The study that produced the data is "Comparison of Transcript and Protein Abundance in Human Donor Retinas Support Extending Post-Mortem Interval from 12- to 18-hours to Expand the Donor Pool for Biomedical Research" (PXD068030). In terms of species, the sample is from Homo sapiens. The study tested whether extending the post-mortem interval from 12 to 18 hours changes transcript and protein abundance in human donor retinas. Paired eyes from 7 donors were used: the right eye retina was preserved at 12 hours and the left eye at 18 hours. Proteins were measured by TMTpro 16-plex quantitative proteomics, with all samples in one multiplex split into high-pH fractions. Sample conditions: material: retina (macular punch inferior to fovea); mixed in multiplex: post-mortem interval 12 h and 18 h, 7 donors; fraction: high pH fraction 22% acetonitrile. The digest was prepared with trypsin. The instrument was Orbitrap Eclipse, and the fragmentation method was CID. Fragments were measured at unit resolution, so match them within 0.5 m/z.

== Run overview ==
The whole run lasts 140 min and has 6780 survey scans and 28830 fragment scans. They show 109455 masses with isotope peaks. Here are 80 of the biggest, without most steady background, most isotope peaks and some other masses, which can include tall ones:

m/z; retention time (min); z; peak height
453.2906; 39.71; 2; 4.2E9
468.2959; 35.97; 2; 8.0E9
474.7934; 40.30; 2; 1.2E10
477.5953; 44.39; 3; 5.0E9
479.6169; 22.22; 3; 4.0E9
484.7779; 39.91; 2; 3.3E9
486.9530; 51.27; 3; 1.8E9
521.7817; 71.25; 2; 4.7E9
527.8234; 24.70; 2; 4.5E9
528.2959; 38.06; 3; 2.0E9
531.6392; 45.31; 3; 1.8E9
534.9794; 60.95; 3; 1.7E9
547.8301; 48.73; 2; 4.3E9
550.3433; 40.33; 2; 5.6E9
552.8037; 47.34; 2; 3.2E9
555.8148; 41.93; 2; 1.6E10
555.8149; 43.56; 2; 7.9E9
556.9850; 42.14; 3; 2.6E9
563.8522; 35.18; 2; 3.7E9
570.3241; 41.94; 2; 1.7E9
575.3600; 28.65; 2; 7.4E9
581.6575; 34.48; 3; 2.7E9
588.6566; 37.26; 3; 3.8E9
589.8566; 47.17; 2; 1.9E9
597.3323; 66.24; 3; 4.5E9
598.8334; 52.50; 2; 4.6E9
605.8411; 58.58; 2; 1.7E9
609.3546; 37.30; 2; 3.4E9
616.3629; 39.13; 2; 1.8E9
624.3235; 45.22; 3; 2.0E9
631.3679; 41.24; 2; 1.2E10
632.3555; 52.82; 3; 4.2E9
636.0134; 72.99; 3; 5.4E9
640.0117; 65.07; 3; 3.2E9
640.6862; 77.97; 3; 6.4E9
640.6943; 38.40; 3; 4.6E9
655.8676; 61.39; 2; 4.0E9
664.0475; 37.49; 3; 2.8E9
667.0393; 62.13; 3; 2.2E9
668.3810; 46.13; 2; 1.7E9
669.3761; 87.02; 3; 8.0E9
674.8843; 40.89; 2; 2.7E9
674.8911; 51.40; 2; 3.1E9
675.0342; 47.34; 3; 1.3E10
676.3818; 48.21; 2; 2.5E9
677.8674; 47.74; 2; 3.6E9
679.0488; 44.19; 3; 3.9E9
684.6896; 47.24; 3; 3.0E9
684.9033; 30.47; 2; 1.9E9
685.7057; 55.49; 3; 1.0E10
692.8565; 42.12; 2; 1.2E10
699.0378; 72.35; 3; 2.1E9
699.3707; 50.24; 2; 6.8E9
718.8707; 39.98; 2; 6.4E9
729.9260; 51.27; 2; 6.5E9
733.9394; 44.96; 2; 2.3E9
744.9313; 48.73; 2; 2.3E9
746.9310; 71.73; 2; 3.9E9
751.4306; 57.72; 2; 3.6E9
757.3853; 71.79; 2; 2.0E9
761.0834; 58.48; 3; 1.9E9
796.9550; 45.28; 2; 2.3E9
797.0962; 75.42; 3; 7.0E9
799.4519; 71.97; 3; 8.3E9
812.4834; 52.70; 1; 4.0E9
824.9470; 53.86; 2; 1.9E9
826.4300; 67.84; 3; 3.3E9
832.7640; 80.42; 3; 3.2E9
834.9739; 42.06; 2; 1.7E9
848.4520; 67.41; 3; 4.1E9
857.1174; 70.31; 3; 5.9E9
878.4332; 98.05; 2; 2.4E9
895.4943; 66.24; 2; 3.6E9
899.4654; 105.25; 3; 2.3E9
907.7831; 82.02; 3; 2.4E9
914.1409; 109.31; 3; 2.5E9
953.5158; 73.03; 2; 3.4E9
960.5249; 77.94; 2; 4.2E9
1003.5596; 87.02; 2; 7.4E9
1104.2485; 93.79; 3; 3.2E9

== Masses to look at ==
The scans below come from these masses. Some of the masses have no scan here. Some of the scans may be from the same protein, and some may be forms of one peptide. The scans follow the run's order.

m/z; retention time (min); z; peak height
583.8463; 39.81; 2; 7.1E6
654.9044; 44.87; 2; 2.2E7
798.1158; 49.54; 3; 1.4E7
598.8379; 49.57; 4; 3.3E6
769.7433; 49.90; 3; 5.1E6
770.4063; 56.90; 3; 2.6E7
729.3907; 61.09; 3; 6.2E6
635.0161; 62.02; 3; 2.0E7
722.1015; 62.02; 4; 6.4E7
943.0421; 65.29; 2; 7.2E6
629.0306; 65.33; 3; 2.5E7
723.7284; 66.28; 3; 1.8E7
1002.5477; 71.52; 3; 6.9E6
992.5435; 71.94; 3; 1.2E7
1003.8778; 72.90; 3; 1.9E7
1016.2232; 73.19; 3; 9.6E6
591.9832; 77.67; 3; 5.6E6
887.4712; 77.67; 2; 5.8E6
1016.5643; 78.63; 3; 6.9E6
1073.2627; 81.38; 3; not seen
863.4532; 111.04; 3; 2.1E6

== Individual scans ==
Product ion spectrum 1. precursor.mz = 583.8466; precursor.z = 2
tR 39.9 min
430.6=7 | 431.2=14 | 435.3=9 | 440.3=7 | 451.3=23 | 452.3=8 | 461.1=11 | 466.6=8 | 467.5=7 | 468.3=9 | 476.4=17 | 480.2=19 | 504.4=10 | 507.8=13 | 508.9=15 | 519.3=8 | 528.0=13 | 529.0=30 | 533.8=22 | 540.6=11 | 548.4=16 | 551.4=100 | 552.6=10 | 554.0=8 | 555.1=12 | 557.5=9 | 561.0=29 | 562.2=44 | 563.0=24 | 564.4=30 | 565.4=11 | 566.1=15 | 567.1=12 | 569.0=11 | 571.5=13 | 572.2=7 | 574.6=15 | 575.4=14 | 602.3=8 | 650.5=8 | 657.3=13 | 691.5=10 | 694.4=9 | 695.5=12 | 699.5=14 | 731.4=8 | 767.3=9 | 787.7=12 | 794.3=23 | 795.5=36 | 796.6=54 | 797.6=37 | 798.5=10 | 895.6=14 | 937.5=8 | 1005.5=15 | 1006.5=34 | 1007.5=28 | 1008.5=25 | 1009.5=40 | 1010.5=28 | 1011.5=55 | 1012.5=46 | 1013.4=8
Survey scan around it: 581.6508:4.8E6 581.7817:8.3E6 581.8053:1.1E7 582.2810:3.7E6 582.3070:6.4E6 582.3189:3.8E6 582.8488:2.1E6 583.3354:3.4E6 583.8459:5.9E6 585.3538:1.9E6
Fragment ions:
571.5	y5
699.5	y6 +Q
468.3	b1 +(+304.21)-Y
695.5	b3 +QV
796.6	b4 +T
895.6	b5 +V
440.3	a1
Top hit: (+304.21)-YQVTVPR
ID confidence: very likely, 90%
Source protein: Protein AHNAK2 (AHNAK2, Q8IVF2)

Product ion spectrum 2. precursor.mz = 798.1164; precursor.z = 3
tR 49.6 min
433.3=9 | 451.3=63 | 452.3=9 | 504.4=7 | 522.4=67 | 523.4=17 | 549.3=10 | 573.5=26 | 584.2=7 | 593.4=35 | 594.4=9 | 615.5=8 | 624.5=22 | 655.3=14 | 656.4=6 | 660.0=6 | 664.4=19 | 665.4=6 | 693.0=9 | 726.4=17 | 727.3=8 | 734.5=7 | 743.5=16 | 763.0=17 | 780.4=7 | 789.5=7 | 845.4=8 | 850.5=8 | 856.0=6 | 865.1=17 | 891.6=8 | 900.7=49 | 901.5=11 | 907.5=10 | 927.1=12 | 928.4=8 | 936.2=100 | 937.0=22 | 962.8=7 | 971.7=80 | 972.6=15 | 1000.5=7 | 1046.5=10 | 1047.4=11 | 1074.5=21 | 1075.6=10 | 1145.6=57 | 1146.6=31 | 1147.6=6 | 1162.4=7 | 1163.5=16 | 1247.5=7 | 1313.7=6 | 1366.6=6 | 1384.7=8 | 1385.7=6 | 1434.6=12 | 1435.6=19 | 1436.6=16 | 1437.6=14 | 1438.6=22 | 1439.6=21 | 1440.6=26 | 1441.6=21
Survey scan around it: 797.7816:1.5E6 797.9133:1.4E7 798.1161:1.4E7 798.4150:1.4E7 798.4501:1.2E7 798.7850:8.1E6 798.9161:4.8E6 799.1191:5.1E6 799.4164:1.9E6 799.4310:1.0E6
Fragment ions:
451.3	y1 +K(+304.21)
522.4	y2 +A
593.4	y3 +A
664.4	y4 +A
850.5	y6 +GE
907.5	y7 +G
1247.5	y11
624.5	y11^2+
660.0	y12^2+ +A
845.4	b5
1074.5	b7 +TQ
1145.6	b8 +A
573.5	b8^2+
1313.7	b10 +PA
1384.7	b11 +A
693.0	b11^2+
743.5	b12^2+ +T
900.7	b16^2+
936.2	b17^2+ +A
971.7	b18^2+ +A
433.3	y1-H2O
615.5	y11-H2O^2+
734.5	b12-H2O^2+
763.0	b13-H2O^2+
856.0	b15-H2O^2+
891.6	b16-H2O^2+
927.1	b17-H2O^2+
865.1	b15^2+ or y16-H2O^2+
452.3	y1 iso1
523.4	y2 iso1
594.4	y3 iso1
665.4	y4 iso1
1075.6	b7 iso1
1146.6	b8 iso1
1385.7	b11 iso1
Top hit: (+304.21)-LEVAQTQAPAATGGEAAAK(+304.21)
ID confidence: near certain, 99%
Source protein: Protein AHNAK2 (AHNAK2, Q8IVF2)

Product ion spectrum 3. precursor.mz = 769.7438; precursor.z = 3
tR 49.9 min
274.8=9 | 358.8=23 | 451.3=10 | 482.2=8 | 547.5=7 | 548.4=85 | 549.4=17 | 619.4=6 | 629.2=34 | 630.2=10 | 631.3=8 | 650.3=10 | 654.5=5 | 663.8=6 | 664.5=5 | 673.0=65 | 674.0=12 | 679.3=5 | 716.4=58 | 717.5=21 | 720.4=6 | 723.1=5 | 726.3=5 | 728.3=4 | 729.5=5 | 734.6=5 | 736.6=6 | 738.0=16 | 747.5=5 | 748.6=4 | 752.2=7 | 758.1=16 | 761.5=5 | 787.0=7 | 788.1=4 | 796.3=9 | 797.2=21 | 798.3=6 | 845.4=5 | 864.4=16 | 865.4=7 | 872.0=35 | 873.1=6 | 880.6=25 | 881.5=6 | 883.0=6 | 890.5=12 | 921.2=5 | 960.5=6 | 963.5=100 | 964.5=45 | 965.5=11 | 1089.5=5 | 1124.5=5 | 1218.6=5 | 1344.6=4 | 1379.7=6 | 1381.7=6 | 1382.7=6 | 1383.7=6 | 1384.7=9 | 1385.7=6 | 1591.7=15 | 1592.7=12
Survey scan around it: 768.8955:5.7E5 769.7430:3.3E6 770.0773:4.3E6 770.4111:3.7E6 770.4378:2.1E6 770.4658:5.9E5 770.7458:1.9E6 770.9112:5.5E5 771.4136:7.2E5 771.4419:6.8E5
Fragment ions:
451.3	y1 +K(+304.21)
548.4	y2 +P
274.8	y2^2+
619.4	y3 +A
716.4	y4 +P
358.8	y4^2+
845.4	y5 +E
960.5	y6 +D
1089.5	y7 +E
1344.6	y10 +PSA
673.0	y10^2+
679.3	b3 +(+304.21)-IC(+57.02)T
864.4	b5 +GQ
963.5	b6 +V
1218.6	b9 +PSA
1591.7	b12 +EDE
796.3	b12^2+
880.6	b14^2+ +PA
663.8	y10-H2O^2+
549.4	y2 iso1
717.5	y4 iso1
964.5	b6 iso1
1592.7	b12 iso1
Top hit: (+304.21)-IC(+57.02)TGQVPSAEDEPAPK(+304.21)
ID confidence: near certain, 99%
Source protein: Death-inducer obliterator 1 (DIDO1, Q9BTC0)

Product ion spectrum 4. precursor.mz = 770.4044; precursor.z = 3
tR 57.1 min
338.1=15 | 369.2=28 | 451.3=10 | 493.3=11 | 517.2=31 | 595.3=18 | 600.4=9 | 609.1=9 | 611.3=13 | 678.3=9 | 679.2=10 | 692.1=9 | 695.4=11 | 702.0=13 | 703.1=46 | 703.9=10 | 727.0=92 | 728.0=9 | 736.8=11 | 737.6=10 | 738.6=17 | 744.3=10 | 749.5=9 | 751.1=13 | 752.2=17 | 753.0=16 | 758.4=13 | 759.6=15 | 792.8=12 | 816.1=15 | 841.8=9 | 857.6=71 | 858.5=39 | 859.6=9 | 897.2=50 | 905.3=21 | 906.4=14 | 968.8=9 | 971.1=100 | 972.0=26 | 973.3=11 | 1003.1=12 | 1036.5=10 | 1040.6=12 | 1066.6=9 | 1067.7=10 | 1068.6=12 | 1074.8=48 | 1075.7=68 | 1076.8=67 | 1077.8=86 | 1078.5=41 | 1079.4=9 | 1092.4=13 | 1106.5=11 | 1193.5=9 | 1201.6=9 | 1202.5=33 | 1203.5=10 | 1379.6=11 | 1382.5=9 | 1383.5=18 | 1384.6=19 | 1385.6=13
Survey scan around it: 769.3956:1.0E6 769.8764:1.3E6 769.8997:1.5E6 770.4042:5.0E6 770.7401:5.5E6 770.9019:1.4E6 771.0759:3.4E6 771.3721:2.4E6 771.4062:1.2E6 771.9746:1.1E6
Fragment ions: none
Top hit: none found

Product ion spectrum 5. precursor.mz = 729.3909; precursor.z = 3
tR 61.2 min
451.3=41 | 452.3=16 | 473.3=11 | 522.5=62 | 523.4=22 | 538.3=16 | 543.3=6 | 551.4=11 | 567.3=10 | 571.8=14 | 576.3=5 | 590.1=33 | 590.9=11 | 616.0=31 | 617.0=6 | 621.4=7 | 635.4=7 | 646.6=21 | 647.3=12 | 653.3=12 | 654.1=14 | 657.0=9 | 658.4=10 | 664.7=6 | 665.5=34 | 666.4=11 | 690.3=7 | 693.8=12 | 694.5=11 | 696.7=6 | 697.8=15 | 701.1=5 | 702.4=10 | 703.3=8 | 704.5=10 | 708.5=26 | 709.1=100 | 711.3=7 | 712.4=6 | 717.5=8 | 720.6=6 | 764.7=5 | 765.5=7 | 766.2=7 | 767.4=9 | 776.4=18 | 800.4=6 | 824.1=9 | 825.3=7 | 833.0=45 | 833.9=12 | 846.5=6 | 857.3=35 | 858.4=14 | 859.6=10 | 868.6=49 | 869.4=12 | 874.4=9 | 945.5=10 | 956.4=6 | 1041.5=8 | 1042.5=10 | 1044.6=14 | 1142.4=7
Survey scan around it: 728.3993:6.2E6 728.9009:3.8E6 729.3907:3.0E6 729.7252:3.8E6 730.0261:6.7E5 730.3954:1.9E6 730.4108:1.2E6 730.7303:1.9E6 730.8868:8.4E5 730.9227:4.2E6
Fragment ions:
451.3	y1 +K(+304.21)
538.3	y2 +S
653.3	y3 +D
800.4	y4 +M(+15.99)
857.3	y5 +G
956.4	y6 +V
543.3	y7^2+ +E
1142.4	y8 +G
571.8	y8^2+
621.4	y9^2+ +V
657.0	y10^2+ +A
874.4	b6
945.5	b7 +A
1044.6	b8 +V
522.5	b8^2+
551.4	b9^2+ +G
616.0	b10^2+ +E
665.5	b11^2+ +V
767.4	b13^2+ +GM(+15.99)
868.6	b15^2+ +DS
635.4	y3-H2O
704.5	b4 or y11-H2O^2+
452.3	y1 iso1
858.4	y5 iso1
Top hit: (+304.21)-DGNLGLAVGEVGM(+15.99)DSK(+304.21)
ID confidence: near certain, 99%
Source protein: Protein AHNAK2 (AHNAK2, Q8IVF2)

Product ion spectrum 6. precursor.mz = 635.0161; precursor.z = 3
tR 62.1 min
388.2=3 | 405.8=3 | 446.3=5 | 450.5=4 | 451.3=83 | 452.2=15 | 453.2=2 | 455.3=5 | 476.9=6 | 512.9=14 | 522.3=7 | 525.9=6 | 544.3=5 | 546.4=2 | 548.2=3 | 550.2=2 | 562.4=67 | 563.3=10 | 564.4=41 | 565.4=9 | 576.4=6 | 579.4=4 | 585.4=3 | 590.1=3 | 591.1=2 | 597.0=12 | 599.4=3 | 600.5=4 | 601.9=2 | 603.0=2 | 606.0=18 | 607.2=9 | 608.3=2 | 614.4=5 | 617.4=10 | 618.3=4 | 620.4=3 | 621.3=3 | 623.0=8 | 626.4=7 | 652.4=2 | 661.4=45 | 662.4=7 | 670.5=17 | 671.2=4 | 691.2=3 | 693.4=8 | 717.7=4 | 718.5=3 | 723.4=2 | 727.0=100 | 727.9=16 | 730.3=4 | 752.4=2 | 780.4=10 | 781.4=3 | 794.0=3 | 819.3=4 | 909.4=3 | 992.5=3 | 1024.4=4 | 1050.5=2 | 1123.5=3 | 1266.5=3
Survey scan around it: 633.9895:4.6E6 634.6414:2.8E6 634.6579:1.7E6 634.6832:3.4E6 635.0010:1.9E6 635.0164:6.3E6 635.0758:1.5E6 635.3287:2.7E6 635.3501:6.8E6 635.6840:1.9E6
Fragment ions:
451.3	y1 +K(+304.21)
564.4	y2 +L
693.4	y3 +E
780.4	y4 +S
626.4	y9^2+
652.4	b3 +(+304.21)-SME
723.4	b4 +A
909.4	b6 +SV
1024.4	b7 +D
512.9	b7^2+
1123.5	b8 +V
562.4	b8^2+
606.0	b9^2+ +S
670.5	b10^2+ +E
727.0	b11^2+ +L
546.4	y2-H2O
617.4	y9-H2O^2+
597.0	b9-H2O^2+
661.4	b10-H2O^2+
452.2	y1 iso1
565.4	y2 iso1
781.4	y4 iso1
Top hit: (+304.21)-SMEASVDVSELK(+304.21)
ID confidence: near certain, 99%
Source protein: Protein AHNAK2 (AHNAK2, Q8IVF2)

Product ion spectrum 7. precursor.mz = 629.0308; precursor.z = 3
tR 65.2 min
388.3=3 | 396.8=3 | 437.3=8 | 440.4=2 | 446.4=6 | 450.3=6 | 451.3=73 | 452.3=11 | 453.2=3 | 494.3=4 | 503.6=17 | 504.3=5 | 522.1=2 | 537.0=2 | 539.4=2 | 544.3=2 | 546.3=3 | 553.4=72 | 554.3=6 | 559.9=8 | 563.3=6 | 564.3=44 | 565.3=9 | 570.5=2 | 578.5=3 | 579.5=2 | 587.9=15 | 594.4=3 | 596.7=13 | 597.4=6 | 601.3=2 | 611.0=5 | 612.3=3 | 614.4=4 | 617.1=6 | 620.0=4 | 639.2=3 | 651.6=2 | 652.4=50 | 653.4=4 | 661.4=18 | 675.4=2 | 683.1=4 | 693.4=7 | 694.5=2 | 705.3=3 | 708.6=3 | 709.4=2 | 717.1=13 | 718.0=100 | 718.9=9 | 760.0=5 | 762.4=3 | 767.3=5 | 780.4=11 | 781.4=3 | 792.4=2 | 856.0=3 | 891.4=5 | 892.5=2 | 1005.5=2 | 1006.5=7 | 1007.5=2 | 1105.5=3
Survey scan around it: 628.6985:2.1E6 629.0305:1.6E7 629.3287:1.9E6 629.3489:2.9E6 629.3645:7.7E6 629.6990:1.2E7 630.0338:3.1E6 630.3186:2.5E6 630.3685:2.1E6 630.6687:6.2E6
Fragment ions:
451.3	y1 +K(+304.21)
564.3	y2 +L
693.4	y3 +E
780.4	y4 +S
705.3	b4
792.4	b5 +S
891.4	b6 +V
446.4	b6^2+
1006.5	b7 +D
503.6	b7^2+
1105.5	b8 +V
553.4	b8^2+
596.7	b9^2+ +S
661.4	b10^2+ +E
718.0	b11^2+ +L
546.3	y2-H2O
762.4	y4-H2O
587.9	b9-H2O^2+
652.4	b10-H2O^2+
452.3	y1 iso1
565.3	y2 iso1
694.5	y3 iso1
781.4	y4 iso1
892.5	b6 iso1
1007.5	b7 iso1
Top hit: (+304.21)-SIEASVDVSELK(+304.21)
ID confidence: near certain, 99%
Source protein: Protein AHNAK2 (AHNAK2, Q8IVF2)

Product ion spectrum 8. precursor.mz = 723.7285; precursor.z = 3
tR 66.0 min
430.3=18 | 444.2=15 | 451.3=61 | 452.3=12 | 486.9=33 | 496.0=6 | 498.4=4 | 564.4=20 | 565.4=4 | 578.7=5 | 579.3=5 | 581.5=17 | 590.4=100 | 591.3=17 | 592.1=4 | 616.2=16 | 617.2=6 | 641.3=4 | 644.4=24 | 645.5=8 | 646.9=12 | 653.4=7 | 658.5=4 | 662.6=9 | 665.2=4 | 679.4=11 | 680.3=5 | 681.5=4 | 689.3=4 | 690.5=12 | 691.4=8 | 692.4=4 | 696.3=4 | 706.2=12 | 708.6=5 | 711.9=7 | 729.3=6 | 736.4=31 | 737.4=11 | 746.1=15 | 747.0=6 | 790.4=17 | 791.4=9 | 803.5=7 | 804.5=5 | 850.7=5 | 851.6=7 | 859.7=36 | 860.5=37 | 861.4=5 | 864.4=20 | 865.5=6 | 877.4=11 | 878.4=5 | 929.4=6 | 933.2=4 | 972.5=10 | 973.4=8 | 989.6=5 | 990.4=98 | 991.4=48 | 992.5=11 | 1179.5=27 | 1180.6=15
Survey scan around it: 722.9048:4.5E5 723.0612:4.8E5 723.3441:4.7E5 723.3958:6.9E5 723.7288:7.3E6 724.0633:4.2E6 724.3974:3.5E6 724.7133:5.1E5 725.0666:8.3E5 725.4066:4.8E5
Fragment ions:
451.3	y1 +K(+304.21)
564.4	y2 +L
679.4	y3 +D
736.4	y4 +G
864.4	y5 +Q
1179.5	y8 +PSM
590.4	y8^2+
646.9	y9^2+ +L
690.5	y10^2+ +S
790.4	b5
877.4	b6 +S
990.4	b7 +L
653.4	b10^2+ +PSM
746.1	b12^2+ +QG
803.5	b13^2+ +D
859.7	b14^2+ +L
581.5	y8-H2O^2+
972.5	b7-H2O
486.9	b7-H2O^2+
644.4	b10-H2O^2+
452.3	y1 iso1
565.4	y2 iso1
680.3	y3 iso1
737.4	y4 iso1
791.4	b5 iso1
865.5	y5 iso1
878.4	b6 iso1
973.4	b7-H2O iso1
991.4	b7 iso1
1180.6	y8 iso1
Top hit: (+304.21)-AEADVSLPSMQGDLK(+304.21)
ID confidence: near certain, 99%
Source protein: Protein AHNAK2 (AHNAK2, Q8IVF2)

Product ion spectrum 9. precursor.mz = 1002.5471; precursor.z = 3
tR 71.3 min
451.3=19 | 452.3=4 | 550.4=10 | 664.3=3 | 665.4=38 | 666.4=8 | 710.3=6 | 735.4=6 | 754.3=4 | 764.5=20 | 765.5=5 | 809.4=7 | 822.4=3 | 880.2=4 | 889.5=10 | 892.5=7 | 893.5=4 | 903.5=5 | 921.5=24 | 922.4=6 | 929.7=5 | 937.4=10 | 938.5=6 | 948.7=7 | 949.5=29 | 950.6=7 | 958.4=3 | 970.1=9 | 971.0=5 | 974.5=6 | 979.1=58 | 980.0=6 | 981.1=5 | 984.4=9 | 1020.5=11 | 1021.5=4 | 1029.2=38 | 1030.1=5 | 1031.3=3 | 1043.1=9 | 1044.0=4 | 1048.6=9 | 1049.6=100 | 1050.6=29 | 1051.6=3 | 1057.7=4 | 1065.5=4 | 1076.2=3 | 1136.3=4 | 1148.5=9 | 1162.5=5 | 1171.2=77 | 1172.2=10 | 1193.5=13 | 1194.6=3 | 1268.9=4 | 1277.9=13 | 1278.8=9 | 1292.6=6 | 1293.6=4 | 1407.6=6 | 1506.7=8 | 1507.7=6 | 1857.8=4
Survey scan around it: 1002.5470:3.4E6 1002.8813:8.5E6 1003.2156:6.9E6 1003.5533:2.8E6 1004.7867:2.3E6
Fragment ions:
451.3	y1 +K(+304.21)
550.4	y2 +V
665.4	y3 +D
764.5	y4 +V
892.5	y5 +Q
949.5	y6 +G
1020.5	y7 +A
1148.5	y8 +Q
979.1	y16^2+
1043.1	y17^2+ +Q
1136.3	y19^2+ +SV
735.4	b4
822.4	b5 +S
921.5	b6 +V
1049.6	b7 +Q
1857.8	b15
929.7	b15^2+
1029.2	b17^2+ +QA
1057.7	b18^2+ +G
1171.2	b20^2+ +QV
1277.9	b22^2+ +DV
970.1	y16-H2O^2+
903.5	b6-H2O
984.4	b16-H2O^2+
1048.6	b18-H2O^2+
452.3	y1 iso1
666.4	y3 iso1
765.5	y4 iso1
922.4	b6 iso1
950.6	y6 iso1
1050.6	b7 iso1
Top hit: (+304.21)-TTDLSVQPPSADLEVQAGQVDVK(+304.21)
ID confidence: near certain, 99%
Source protein: Protein AHNAK2 (AHNAK2, Q8IVF2)

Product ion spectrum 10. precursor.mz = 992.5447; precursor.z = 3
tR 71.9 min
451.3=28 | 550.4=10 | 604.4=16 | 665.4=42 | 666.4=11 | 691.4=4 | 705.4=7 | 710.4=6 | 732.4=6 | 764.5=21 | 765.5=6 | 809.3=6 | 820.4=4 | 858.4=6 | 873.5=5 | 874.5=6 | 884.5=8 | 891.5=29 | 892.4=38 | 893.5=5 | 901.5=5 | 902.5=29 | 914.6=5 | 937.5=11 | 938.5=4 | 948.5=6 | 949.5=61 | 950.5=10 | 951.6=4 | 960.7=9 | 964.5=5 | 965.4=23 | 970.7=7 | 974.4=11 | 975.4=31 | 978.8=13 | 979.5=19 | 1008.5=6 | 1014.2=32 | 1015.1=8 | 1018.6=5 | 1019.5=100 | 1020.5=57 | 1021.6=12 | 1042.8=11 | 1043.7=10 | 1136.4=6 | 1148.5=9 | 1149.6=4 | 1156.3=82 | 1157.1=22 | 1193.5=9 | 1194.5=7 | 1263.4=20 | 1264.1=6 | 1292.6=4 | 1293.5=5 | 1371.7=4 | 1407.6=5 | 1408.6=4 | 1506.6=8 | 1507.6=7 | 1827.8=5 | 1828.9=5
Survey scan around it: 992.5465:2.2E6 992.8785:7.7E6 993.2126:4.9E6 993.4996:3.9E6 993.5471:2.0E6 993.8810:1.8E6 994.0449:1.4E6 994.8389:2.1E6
Fragment ions:
451.3	y1 +K(+304.21)
550.4	y2 +V
665.4	y3 +D
764.5	y4 +V
892.4	y5 +Q
949.5	y6 +G
1020.5	y7 +A
1148.5	y8 +Q
705.4	b4
891.5	b6 +SV
1019.5	b7 +Q
1371.7	b11
1827.8	b15
914.6	b15^2+
1014.2	b17^2+ +QA
1156.3	b20^2+ +GQV
1263.4	b22^2+ +DV
978.8	b16^2+ or y16^2+
1042.8	b18^2+ or y17^2+
666.4	y3 iso1
765.5	y4 iso1
893.5	y5 iso1
950.5	y6 iso1
1021.6	y7 iso1
1149.6	y8 iso1
1828.9	b15 iso1
Top hit: (+304.21)-ATDLSVQPPSADLEVQAGQVDVK(+304.21)
ID confidence: near certain, 99%
Source protein: Protein AHNAK2 (AHNAK2, Q8IVF2)

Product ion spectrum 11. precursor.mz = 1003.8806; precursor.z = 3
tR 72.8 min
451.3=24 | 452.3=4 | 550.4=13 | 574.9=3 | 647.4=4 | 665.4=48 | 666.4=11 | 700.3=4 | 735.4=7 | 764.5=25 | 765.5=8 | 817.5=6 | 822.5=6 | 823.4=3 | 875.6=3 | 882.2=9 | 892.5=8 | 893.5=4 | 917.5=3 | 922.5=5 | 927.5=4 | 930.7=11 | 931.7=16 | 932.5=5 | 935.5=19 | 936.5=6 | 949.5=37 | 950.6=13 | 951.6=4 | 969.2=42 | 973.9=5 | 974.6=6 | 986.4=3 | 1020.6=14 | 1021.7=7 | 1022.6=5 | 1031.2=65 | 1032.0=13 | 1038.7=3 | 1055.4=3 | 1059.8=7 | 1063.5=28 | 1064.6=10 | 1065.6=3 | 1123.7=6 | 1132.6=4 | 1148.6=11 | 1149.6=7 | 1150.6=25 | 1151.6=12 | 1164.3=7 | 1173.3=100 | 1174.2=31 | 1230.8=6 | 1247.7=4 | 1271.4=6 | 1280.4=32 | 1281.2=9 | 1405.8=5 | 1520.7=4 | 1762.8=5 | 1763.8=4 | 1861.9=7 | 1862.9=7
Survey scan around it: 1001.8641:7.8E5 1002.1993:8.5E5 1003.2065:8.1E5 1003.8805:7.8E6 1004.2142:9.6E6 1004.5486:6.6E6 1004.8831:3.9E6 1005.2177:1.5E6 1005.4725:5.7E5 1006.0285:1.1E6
Fragment ions:
451.3	y1 +K(+304.21)
550.4	y2 +V
665.4	y3 +D
764.5	y4 +V
892.5	y5 +Q
949.5	y6 +G
1020.6	y7 +A
1148.6	y8 +Q
574.9	y8^2+
930.7	y15^2+
973.9	y16^2+ +S
735.4	b4
822.5	b5 +S
935.5	b6 +I
1063.5	b7 +Q
1150.6	b8 +S
1405.8	b11 +PSA
1520.7	b12 +D
817.5	b13^2+ +L
1861.9	b15 +EV
931.7	b15^2+
1031.2	b17^2+ +QA
1123.7	b19^2+ +GQ
1173.3	b20^2+ +V
1280.4	b22^2+ +DV
647.4	y3-H2O
875.6	y5-NH3
917.5	b6-H2O
1132.6	b8-H2O
986.4	b16-H2O^2+
882.2	y14^2+ or b14^2+
452.3	y1 iso1
666.4	y3 iso1
765.5	y4 iso1
823.4	b5 iso1
893.5	y5 iso1
936.5	b6 iso1
950.6	y6 iso1
1021.7	y7 iso1
1064.6	b7 iso1
1149.6	y8 iso1
1151.6	b8 iso1
1862.9	b15 iso1
Top hit: (+304.21)-TTDLSIQSPSADLEVQAGQVDVK(+304.21)
ID confidence: near certain, 99%
Source protein: Protein AHNAK2 (AHNAK2, Q8IVF2)

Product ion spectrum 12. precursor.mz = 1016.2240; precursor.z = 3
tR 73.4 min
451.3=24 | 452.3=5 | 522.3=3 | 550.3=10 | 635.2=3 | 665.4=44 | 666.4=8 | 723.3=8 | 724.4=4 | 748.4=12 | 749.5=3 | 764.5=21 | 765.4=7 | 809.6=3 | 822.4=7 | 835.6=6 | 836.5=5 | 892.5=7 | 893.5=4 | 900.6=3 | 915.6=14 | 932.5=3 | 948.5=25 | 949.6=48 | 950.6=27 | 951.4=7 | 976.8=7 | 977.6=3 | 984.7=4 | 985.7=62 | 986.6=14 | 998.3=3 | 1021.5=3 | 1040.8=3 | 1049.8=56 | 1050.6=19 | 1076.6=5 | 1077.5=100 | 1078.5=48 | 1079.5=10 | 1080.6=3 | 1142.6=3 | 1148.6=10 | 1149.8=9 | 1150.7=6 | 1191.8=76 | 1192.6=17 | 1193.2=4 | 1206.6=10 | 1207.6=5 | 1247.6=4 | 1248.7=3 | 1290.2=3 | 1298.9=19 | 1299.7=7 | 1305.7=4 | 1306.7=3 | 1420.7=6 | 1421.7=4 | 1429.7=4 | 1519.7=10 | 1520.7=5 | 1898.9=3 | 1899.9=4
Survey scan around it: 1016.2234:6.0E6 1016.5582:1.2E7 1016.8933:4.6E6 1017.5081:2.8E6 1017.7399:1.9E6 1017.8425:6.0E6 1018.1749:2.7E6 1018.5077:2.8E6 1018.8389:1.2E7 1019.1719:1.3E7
Fragment ions:
451.3	y1 +K(+304.21)
550.3	y2 +V
665.4	y3 +D
764.5	y4 +V
892.5	y5 +Q
949.6	y6 +G
1148.6	y8 +QA
1247.6	y9 +V
809.6	y12^2+ +QLE
985.7	y16^2+
1206.6	y20^2+
635.2	b3 +(+304.21)-NTD
748.4	b4 +I
948.5	b6 +SI
1077.5	b7 +E
1429.7	b11
900.6	b14^2+ +QLE
1898.9	b15 +V
1049.8	b17^2+ +QA
1191.8	b20^2+ +GQV
1298.9	b22^2+ +DV
932.5	y6-NH3
1305.7	y22-H2O^2+
452.3	y1 iso1
666.4	y3 iso1
749.5	b4 iso1
765.4	y4 iso1
893.5	y5 iso1
950.6	y6 iso1
1078.5	b7 iso1
1248.7	y9 iso1
1899.9	b15 iso1
Top hit: (+304.21)-NTDISIEPPSAQLEVQAGQVDVK(+304.21)
ID confidence: near certain, 99%
Source protein: Protein AHNAK2 (AHNAK2, Q8IVF2)

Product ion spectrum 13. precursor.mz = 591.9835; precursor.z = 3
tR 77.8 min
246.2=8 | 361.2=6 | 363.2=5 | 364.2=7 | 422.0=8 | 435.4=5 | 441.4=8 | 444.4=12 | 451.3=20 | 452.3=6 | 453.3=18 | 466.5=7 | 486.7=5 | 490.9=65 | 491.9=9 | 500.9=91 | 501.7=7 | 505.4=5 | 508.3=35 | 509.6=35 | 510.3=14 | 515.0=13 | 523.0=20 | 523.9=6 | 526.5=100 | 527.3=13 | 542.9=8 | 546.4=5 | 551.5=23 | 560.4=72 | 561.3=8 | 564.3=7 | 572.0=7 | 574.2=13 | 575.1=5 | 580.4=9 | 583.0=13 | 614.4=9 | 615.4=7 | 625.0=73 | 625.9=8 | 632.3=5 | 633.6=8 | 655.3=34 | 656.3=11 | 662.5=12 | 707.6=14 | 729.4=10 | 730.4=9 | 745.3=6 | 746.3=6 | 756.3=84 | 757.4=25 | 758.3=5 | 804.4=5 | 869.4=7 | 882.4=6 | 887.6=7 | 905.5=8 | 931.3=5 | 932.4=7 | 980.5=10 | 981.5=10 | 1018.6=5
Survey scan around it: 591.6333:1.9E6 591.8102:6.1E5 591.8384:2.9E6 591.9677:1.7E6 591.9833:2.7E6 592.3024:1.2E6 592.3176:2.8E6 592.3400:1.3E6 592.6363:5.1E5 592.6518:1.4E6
Fragment ions:
246.2	y2 +AR
361.2	y3 +D
508.3	y4 +F
655.3	y5 +F
756.3	y6 +T
869.4	y7 +I
435.4	y7^2+
546.4	b2 +(+304.21)-LQ
804.4	b4 +EE
905.5	b5 +T
453.3	b5^2+
1018.6	b6 +I
509.6	b6^2+
560.4	b7^2+ +T
707.6	b9^2+ +FF
500.9	b6-H2O^2+
551.5	b7-H2O^2+
625.0	b8-H2O^2+
656.3	y5 iso1
757.4	y6 iso1
Top hit: (+304.21)-LQEETITFFDAR
ID confidence: near certain, 99%
Source protein: Protein AHNAK2 (AHNAK2, Q8IVF2)

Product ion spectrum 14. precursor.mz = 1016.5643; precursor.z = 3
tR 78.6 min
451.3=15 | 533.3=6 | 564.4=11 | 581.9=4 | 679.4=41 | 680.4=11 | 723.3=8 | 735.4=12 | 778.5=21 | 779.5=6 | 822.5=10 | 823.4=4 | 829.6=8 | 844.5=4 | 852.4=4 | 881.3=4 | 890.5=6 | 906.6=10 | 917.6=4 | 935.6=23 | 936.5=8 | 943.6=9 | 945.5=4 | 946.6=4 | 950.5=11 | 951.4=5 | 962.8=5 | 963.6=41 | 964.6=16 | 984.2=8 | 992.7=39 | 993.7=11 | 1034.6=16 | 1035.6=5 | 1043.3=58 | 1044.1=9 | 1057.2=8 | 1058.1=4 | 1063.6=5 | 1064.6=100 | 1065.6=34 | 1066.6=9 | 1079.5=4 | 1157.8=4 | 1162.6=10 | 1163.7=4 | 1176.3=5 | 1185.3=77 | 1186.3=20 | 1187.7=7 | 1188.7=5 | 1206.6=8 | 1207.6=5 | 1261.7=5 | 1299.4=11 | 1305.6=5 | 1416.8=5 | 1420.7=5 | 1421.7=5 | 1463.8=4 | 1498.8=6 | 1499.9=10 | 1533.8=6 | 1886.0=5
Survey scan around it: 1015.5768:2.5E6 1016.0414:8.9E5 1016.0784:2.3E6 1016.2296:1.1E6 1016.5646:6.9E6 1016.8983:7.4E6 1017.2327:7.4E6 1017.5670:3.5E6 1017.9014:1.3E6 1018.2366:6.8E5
Fragment ions:
451.3	y1 +K(+304.21)
564.4	y2 +L
679.4	y3 +D
778.5	y4 +V
906.6	y5 +Q
963.6	y6 +G
1034.6	y7 +A
1162.6	y8 +Q
1261.7	y9 +V
992.7	y16^2+
1057.2	y17^2+ +E
735.4	b4
822.5	b5 +S
935.6	b6 +I
1064.6	b7 +E
1416.8	b11
829.6	b13^2+ +QL
1886.0	b15 +EV
943.6	b15^2+
1043.3	b17^2+ +QA
1185.3	b20^2+ +GQV
1299.4	b22^2+ +DL
945.5	y6-H2O
917.6	b6-H2O
1176.3	b20-H2O^2+
680.4	y3 iso1
779.5	y4 iso1
823.4	b5 iso1
936.5	b6 iso1
964.6	y6 iso1
1035.6	y7 iso1
1065.6	b7 iso1
1163.7	y8 iso1
Top hit: (+304.21)-TTDISIEPPSAQLEVQAGQVDLK(+304.21)
ID confidence: near certain, 99%
Source protein: Protein AHNAK2 (AHNAK2, Q8IVF2)

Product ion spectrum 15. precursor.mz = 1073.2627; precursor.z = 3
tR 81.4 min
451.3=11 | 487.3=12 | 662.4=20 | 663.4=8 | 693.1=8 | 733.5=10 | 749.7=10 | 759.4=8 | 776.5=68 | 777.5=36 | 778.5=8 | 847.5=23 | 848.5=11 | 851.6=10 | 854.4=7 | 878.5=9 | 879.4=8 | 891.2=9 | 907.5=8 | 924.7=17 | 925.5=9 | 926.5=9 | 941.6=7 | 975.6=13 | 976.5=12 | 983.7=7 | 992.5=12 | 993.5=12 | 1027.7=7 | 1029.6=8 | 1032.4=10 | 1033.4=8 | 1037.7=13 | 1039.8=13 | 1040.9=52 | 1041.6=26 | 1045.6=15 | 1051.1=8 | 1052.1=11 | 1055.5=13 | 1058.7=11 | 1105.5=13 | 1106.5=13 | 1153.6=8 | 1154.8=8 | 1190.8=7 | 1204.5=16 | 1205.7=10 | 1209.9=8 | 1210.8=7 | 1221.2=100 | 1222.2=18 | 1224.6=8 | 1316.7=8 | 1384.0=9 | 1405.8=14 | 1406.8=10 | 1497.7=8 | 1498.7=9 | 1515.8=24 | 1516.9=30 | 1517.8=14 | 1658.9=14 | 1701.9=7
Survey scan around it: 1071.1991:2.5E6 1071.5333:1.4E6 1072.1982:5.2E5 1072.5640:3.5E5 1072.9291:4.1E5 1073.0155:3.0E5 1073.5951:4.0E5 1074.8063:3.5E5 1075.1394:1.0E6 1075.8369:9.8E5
Fragment ions:
451.3	y1 +K(+304.21)
975.6	y6
1516.9	y11
907.5	y14^2+ +LPS
776.5	b5
1515.8	b12
487.3	b2-H2O
1497.7	b12-H2O
749.7	b12-H2O^2+
891.2	b15-H2O^2+
777.5	b5 iso1
1517.8	y11 iso1
Top hit: (+304.21)-AEVTAPDVEVSLPSVEVDVEAPRAK(+304.21) selected as M+2
ID confidence: long shot, 35%
Source protein: Protein AHNAK2 (AHNAK2, Q8IVF2), if the peptide is right

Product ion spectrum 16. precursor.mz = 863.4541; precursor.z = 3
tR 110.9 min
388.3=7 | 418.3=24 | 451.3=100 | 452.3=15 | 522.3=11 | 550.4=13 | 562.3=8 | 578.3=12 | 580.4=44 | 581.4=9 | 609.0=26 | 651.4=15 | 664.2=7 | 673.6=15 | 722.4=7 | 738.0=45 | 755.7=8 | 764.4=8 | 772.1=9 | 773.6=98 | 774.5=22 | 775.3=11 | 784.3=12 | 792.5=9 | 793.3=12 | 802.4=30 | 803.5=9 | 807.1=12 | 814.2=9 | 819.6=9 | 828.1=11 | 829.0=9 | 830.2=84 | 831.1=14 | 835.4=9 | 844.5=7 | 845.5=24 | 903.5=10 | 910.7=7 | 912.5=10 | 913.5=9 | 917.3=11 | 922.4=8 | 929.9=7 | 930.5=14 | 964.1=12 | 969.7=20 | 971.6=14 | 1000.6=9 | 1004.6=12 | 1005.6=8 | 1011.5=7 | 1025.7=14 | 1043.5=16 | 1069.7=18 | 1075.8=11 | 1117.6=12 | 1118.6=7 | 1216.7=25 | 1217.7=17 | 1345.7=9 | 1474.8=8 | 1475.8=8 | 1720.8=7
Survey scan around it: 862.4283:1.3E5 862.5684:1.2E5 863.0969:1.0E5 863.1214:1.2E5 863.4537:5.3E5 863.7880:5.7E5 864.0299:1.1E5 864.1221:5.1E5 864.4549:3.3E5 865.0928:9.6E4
Fragment ions:
451.3	y1 +K(+304.21)
580.4	y2 +E
651.4	y3 +A
802.4	y4 +C(+47.98)
930.5	y5 +Q
1043.5	y6 +I
522.3	y6^2+
793.3	y11^2+
418.3	b1 +(+304.21)-I
578.3	b2 +C(+57.02)
903.5	b5 +PVE
1004.6	b6 +T
1117.6	b7 +L
1216.7	b8 +V
609.0	b8^2+
1345.7	b9 +E
673.6	b9^2+
1474.8	b10 +E
738.0	b10^2+
773.6	b11^2+ +A
830.2	b12^2+ +I
969.7	b14^2+ +QC(+47.98)
1069.7	b16^2+ +AE
562.3	y2-H2O
912.5	y5-H2O
664.2	b9-H2O^2+
550.4	a2
452.3	y1 iso1
581.4	y2 iso1
803.5	y4 iso1
1005.6	b6 iso1
1118.6	b7 iso1
1217.7	b8 iso1
1475.8	b10 iso1
Top hit: (+304.21)-IC(+57.02)PVETLVEEAIQC(+47.98)AEK(+304.21)
ID confidence: very likely, 90%
Source protein: Enoyl-CoA hydratase, mitochondrial (ECHS1, P30084)

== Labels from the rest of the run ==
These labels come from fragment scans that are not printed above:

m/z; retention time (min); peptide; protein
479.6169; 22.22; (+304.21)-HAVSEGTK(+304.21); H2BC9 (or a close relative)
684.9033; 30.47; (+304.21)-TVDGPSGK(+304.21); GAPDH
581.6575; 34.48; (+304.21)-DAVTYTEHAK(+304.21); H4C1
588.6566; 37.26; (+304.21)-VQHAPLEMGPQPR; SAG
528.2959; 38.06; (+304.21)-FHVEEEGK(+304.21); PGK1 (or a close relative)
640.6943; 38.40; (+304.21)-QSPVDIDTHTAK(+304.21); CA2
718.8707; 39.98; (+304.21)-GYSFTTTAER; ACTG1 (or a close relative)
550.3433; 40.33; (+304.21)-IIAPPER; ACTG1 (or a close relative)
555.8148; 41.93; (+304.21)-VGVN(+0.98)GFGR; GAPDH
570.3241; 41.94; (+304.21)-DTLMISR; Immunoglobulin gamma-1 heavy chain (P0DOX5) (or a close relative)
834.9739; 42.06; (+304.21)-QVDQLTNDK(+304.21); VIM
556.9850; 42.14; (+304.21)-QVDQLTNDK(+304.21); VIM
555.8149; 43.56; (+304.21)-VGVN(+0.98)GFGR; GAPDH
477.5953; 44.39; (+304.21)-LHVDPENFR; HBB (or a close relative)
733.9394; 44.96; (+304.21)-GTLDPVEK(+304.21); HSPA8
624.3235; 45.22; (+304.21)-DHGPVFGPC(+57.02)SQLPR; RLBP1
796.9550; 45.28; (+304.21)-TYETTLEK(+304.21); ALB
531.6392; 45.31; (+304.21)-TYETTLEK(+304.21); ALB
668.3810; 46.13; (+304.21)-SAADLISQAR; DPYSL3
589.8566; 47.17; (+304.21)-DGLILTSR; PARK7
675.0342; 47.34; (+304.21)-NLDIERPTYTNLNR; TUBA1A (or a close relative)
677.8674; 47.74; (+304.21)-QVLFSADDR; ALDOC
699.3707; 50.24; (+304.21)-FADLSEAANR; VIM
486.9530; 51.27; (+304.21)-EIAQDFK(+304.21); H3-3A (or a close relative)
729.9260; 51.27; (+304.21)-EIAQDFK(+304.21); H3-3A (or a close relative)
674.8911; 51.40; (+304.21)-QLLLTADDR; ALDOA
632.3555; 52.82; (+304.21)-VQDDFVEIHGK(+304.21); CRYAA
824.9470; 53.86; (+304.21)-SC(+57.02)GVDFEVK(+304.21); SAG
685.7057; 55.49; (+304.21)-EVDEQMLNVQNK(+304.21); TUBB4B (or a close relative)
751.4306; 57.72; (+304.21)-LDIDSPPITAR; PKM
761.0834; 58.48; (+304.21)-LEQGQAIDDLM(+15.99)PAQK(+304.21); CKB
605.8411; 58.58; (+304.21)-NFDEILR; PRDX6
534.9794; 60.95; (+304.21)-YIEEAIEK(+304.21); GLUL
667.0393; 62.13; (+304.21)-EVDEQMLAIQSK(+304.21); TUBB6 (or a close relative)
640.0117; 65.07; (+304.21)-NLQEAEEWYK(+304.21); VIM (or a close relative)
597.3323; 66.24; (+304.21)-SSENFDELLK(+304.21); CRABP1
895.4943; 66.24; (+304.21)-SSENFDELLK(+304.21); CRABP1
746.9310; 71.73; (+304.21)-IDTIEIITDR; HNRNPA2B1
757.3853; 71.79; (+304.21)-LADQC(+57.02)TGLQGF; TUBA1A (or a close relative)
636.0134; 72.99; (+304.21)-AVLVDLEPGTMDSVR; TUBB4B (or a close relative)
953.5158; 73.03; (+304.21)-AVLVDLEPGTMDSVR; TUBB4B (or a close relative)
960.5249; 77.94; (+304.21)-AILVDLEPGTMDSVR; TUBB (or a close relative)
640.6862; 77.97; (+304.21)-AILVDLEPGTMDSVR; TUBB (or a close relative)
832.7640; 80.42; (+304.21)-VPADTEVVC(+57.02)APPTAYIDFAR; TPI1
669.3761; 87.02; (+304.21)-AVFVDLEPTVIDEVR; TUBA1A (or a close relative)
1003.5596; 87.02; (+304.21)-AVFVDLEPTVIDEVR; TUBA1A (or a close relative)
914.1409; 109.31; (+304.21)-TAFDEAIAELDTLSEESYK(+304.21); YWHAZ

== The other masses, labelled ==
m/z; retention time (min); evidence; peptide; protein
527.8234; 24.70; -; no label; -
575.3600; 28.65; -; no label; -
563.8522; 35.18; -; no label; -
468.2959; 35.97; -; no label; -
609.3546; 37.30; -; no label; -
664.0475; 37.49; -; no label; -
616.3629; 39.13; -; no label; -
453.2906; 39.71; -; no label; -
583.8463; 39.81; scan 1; (+304.21)-YQVTVPR; AHNAK2
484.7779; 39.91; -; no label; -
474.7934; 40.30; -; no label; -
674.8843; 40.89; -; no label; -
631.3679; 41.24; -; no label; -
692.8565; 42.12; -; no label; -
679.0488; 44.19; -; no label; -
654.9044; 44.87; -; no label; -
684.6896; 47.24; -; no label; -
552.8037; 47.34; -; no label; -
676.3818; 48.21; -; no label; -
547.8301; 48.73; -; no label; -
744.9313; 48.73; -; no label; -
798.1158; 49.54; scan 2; (+304.21)-LEVAQTQAPAATGGEAAAK(+304.21); AHNAK2
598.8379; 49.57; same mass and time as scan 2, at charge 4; (+304.21)-LEVAQTQAPAATGGEAAAK(+304.21); AHNAK2
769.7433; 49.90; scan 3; (+304.21)-IC(+57.02)TGQVPSAEDEPAPK(+304.21); DIDO1
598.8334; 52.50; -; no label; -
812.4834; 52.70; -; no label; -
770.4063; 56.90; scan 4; no label; -
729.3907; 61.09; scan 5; (+304.21)-DGNLGLAVGEVGM(+15.99)DSK(+304.21); AHNAK2
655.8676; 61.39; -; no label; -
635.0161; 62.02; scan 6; (+304.21)-SMEASVDVSELK(+304.21); AHNAK2
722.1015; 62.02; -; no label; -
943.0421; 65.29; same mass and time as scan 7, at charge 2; (+304.21)-SIEASVDVSELK(+304.21); AHNAK2
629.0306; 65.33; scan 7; (+304.21)-SIEASVDVSELK(+304.21); AHNAK2
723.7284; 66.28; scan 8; (+304.21)-AEADVSLPSMQGDLK(+304.21); AHNAK2
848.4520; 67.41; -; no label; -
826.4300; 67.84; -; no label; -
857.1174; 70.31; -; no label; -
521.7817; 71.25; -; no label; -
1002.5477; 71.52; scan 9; (+304.21)-TTDLSVQPPSADLEVQAGQVDVK(+304.21); AHNAK2
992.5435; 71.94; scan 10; (+304.21)-ATDLSVQPPSADLEVQAGQVDVK(+304.21); AHNAK2
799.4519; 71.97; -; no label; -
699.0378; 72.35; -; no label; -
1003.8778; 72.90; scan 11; (+304.21)-TTDLSIQSPSADLEVQAGQVDVK(+304.21); AHNAK2
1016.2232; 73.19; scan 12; (+304.21)-NTDISIEPPSAQLEVQAGQVDVK(+304.21); AHNAK2
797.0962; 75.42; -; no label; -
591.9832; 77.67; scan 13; (+304.21)-LQEETITFFDAR; AHNAK2
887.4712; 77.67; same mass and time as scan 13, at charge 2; (+304.21)-LQEETITFFDAR; AHNAK2
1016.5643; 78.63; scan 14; (+304.21)-TTDISIEPPSAQLEVQAGQVDLK(+304.21); AHNAK2
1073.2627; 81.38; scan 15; (+304.21)-AEVTAPDVEVSLPSVEVDVEAPRAK(+304.21) selected as M+2 (only a guess); AHNAK2, if the peptide is right
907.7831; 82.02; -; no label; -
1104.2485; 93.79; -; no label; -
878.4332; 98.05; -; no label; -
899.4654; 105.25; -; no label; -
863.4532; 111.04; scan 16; (+304.21)-IC(+57.02)PVETLVEEAIQC(+47.98)AEK(+304.21); ECHS1

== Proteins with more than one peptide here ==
- Scans 1, 2, 5, 6, 7, 8, 9, 10, 11, 12, 13 and 14: 12 peptides of Protein AHNAK2 (AHNAK2, Q8IVF2). These scans cover residues 2363-2385, 2831-2842, 3023-3045, 3188-3210, 3338-3352, 4013-4035, 4151-4162, 4178-4200, 4683-4698, 4795-4801, 5213-5231 and 5726-5737 of its 5795 residues. Scan 15 may belong here too.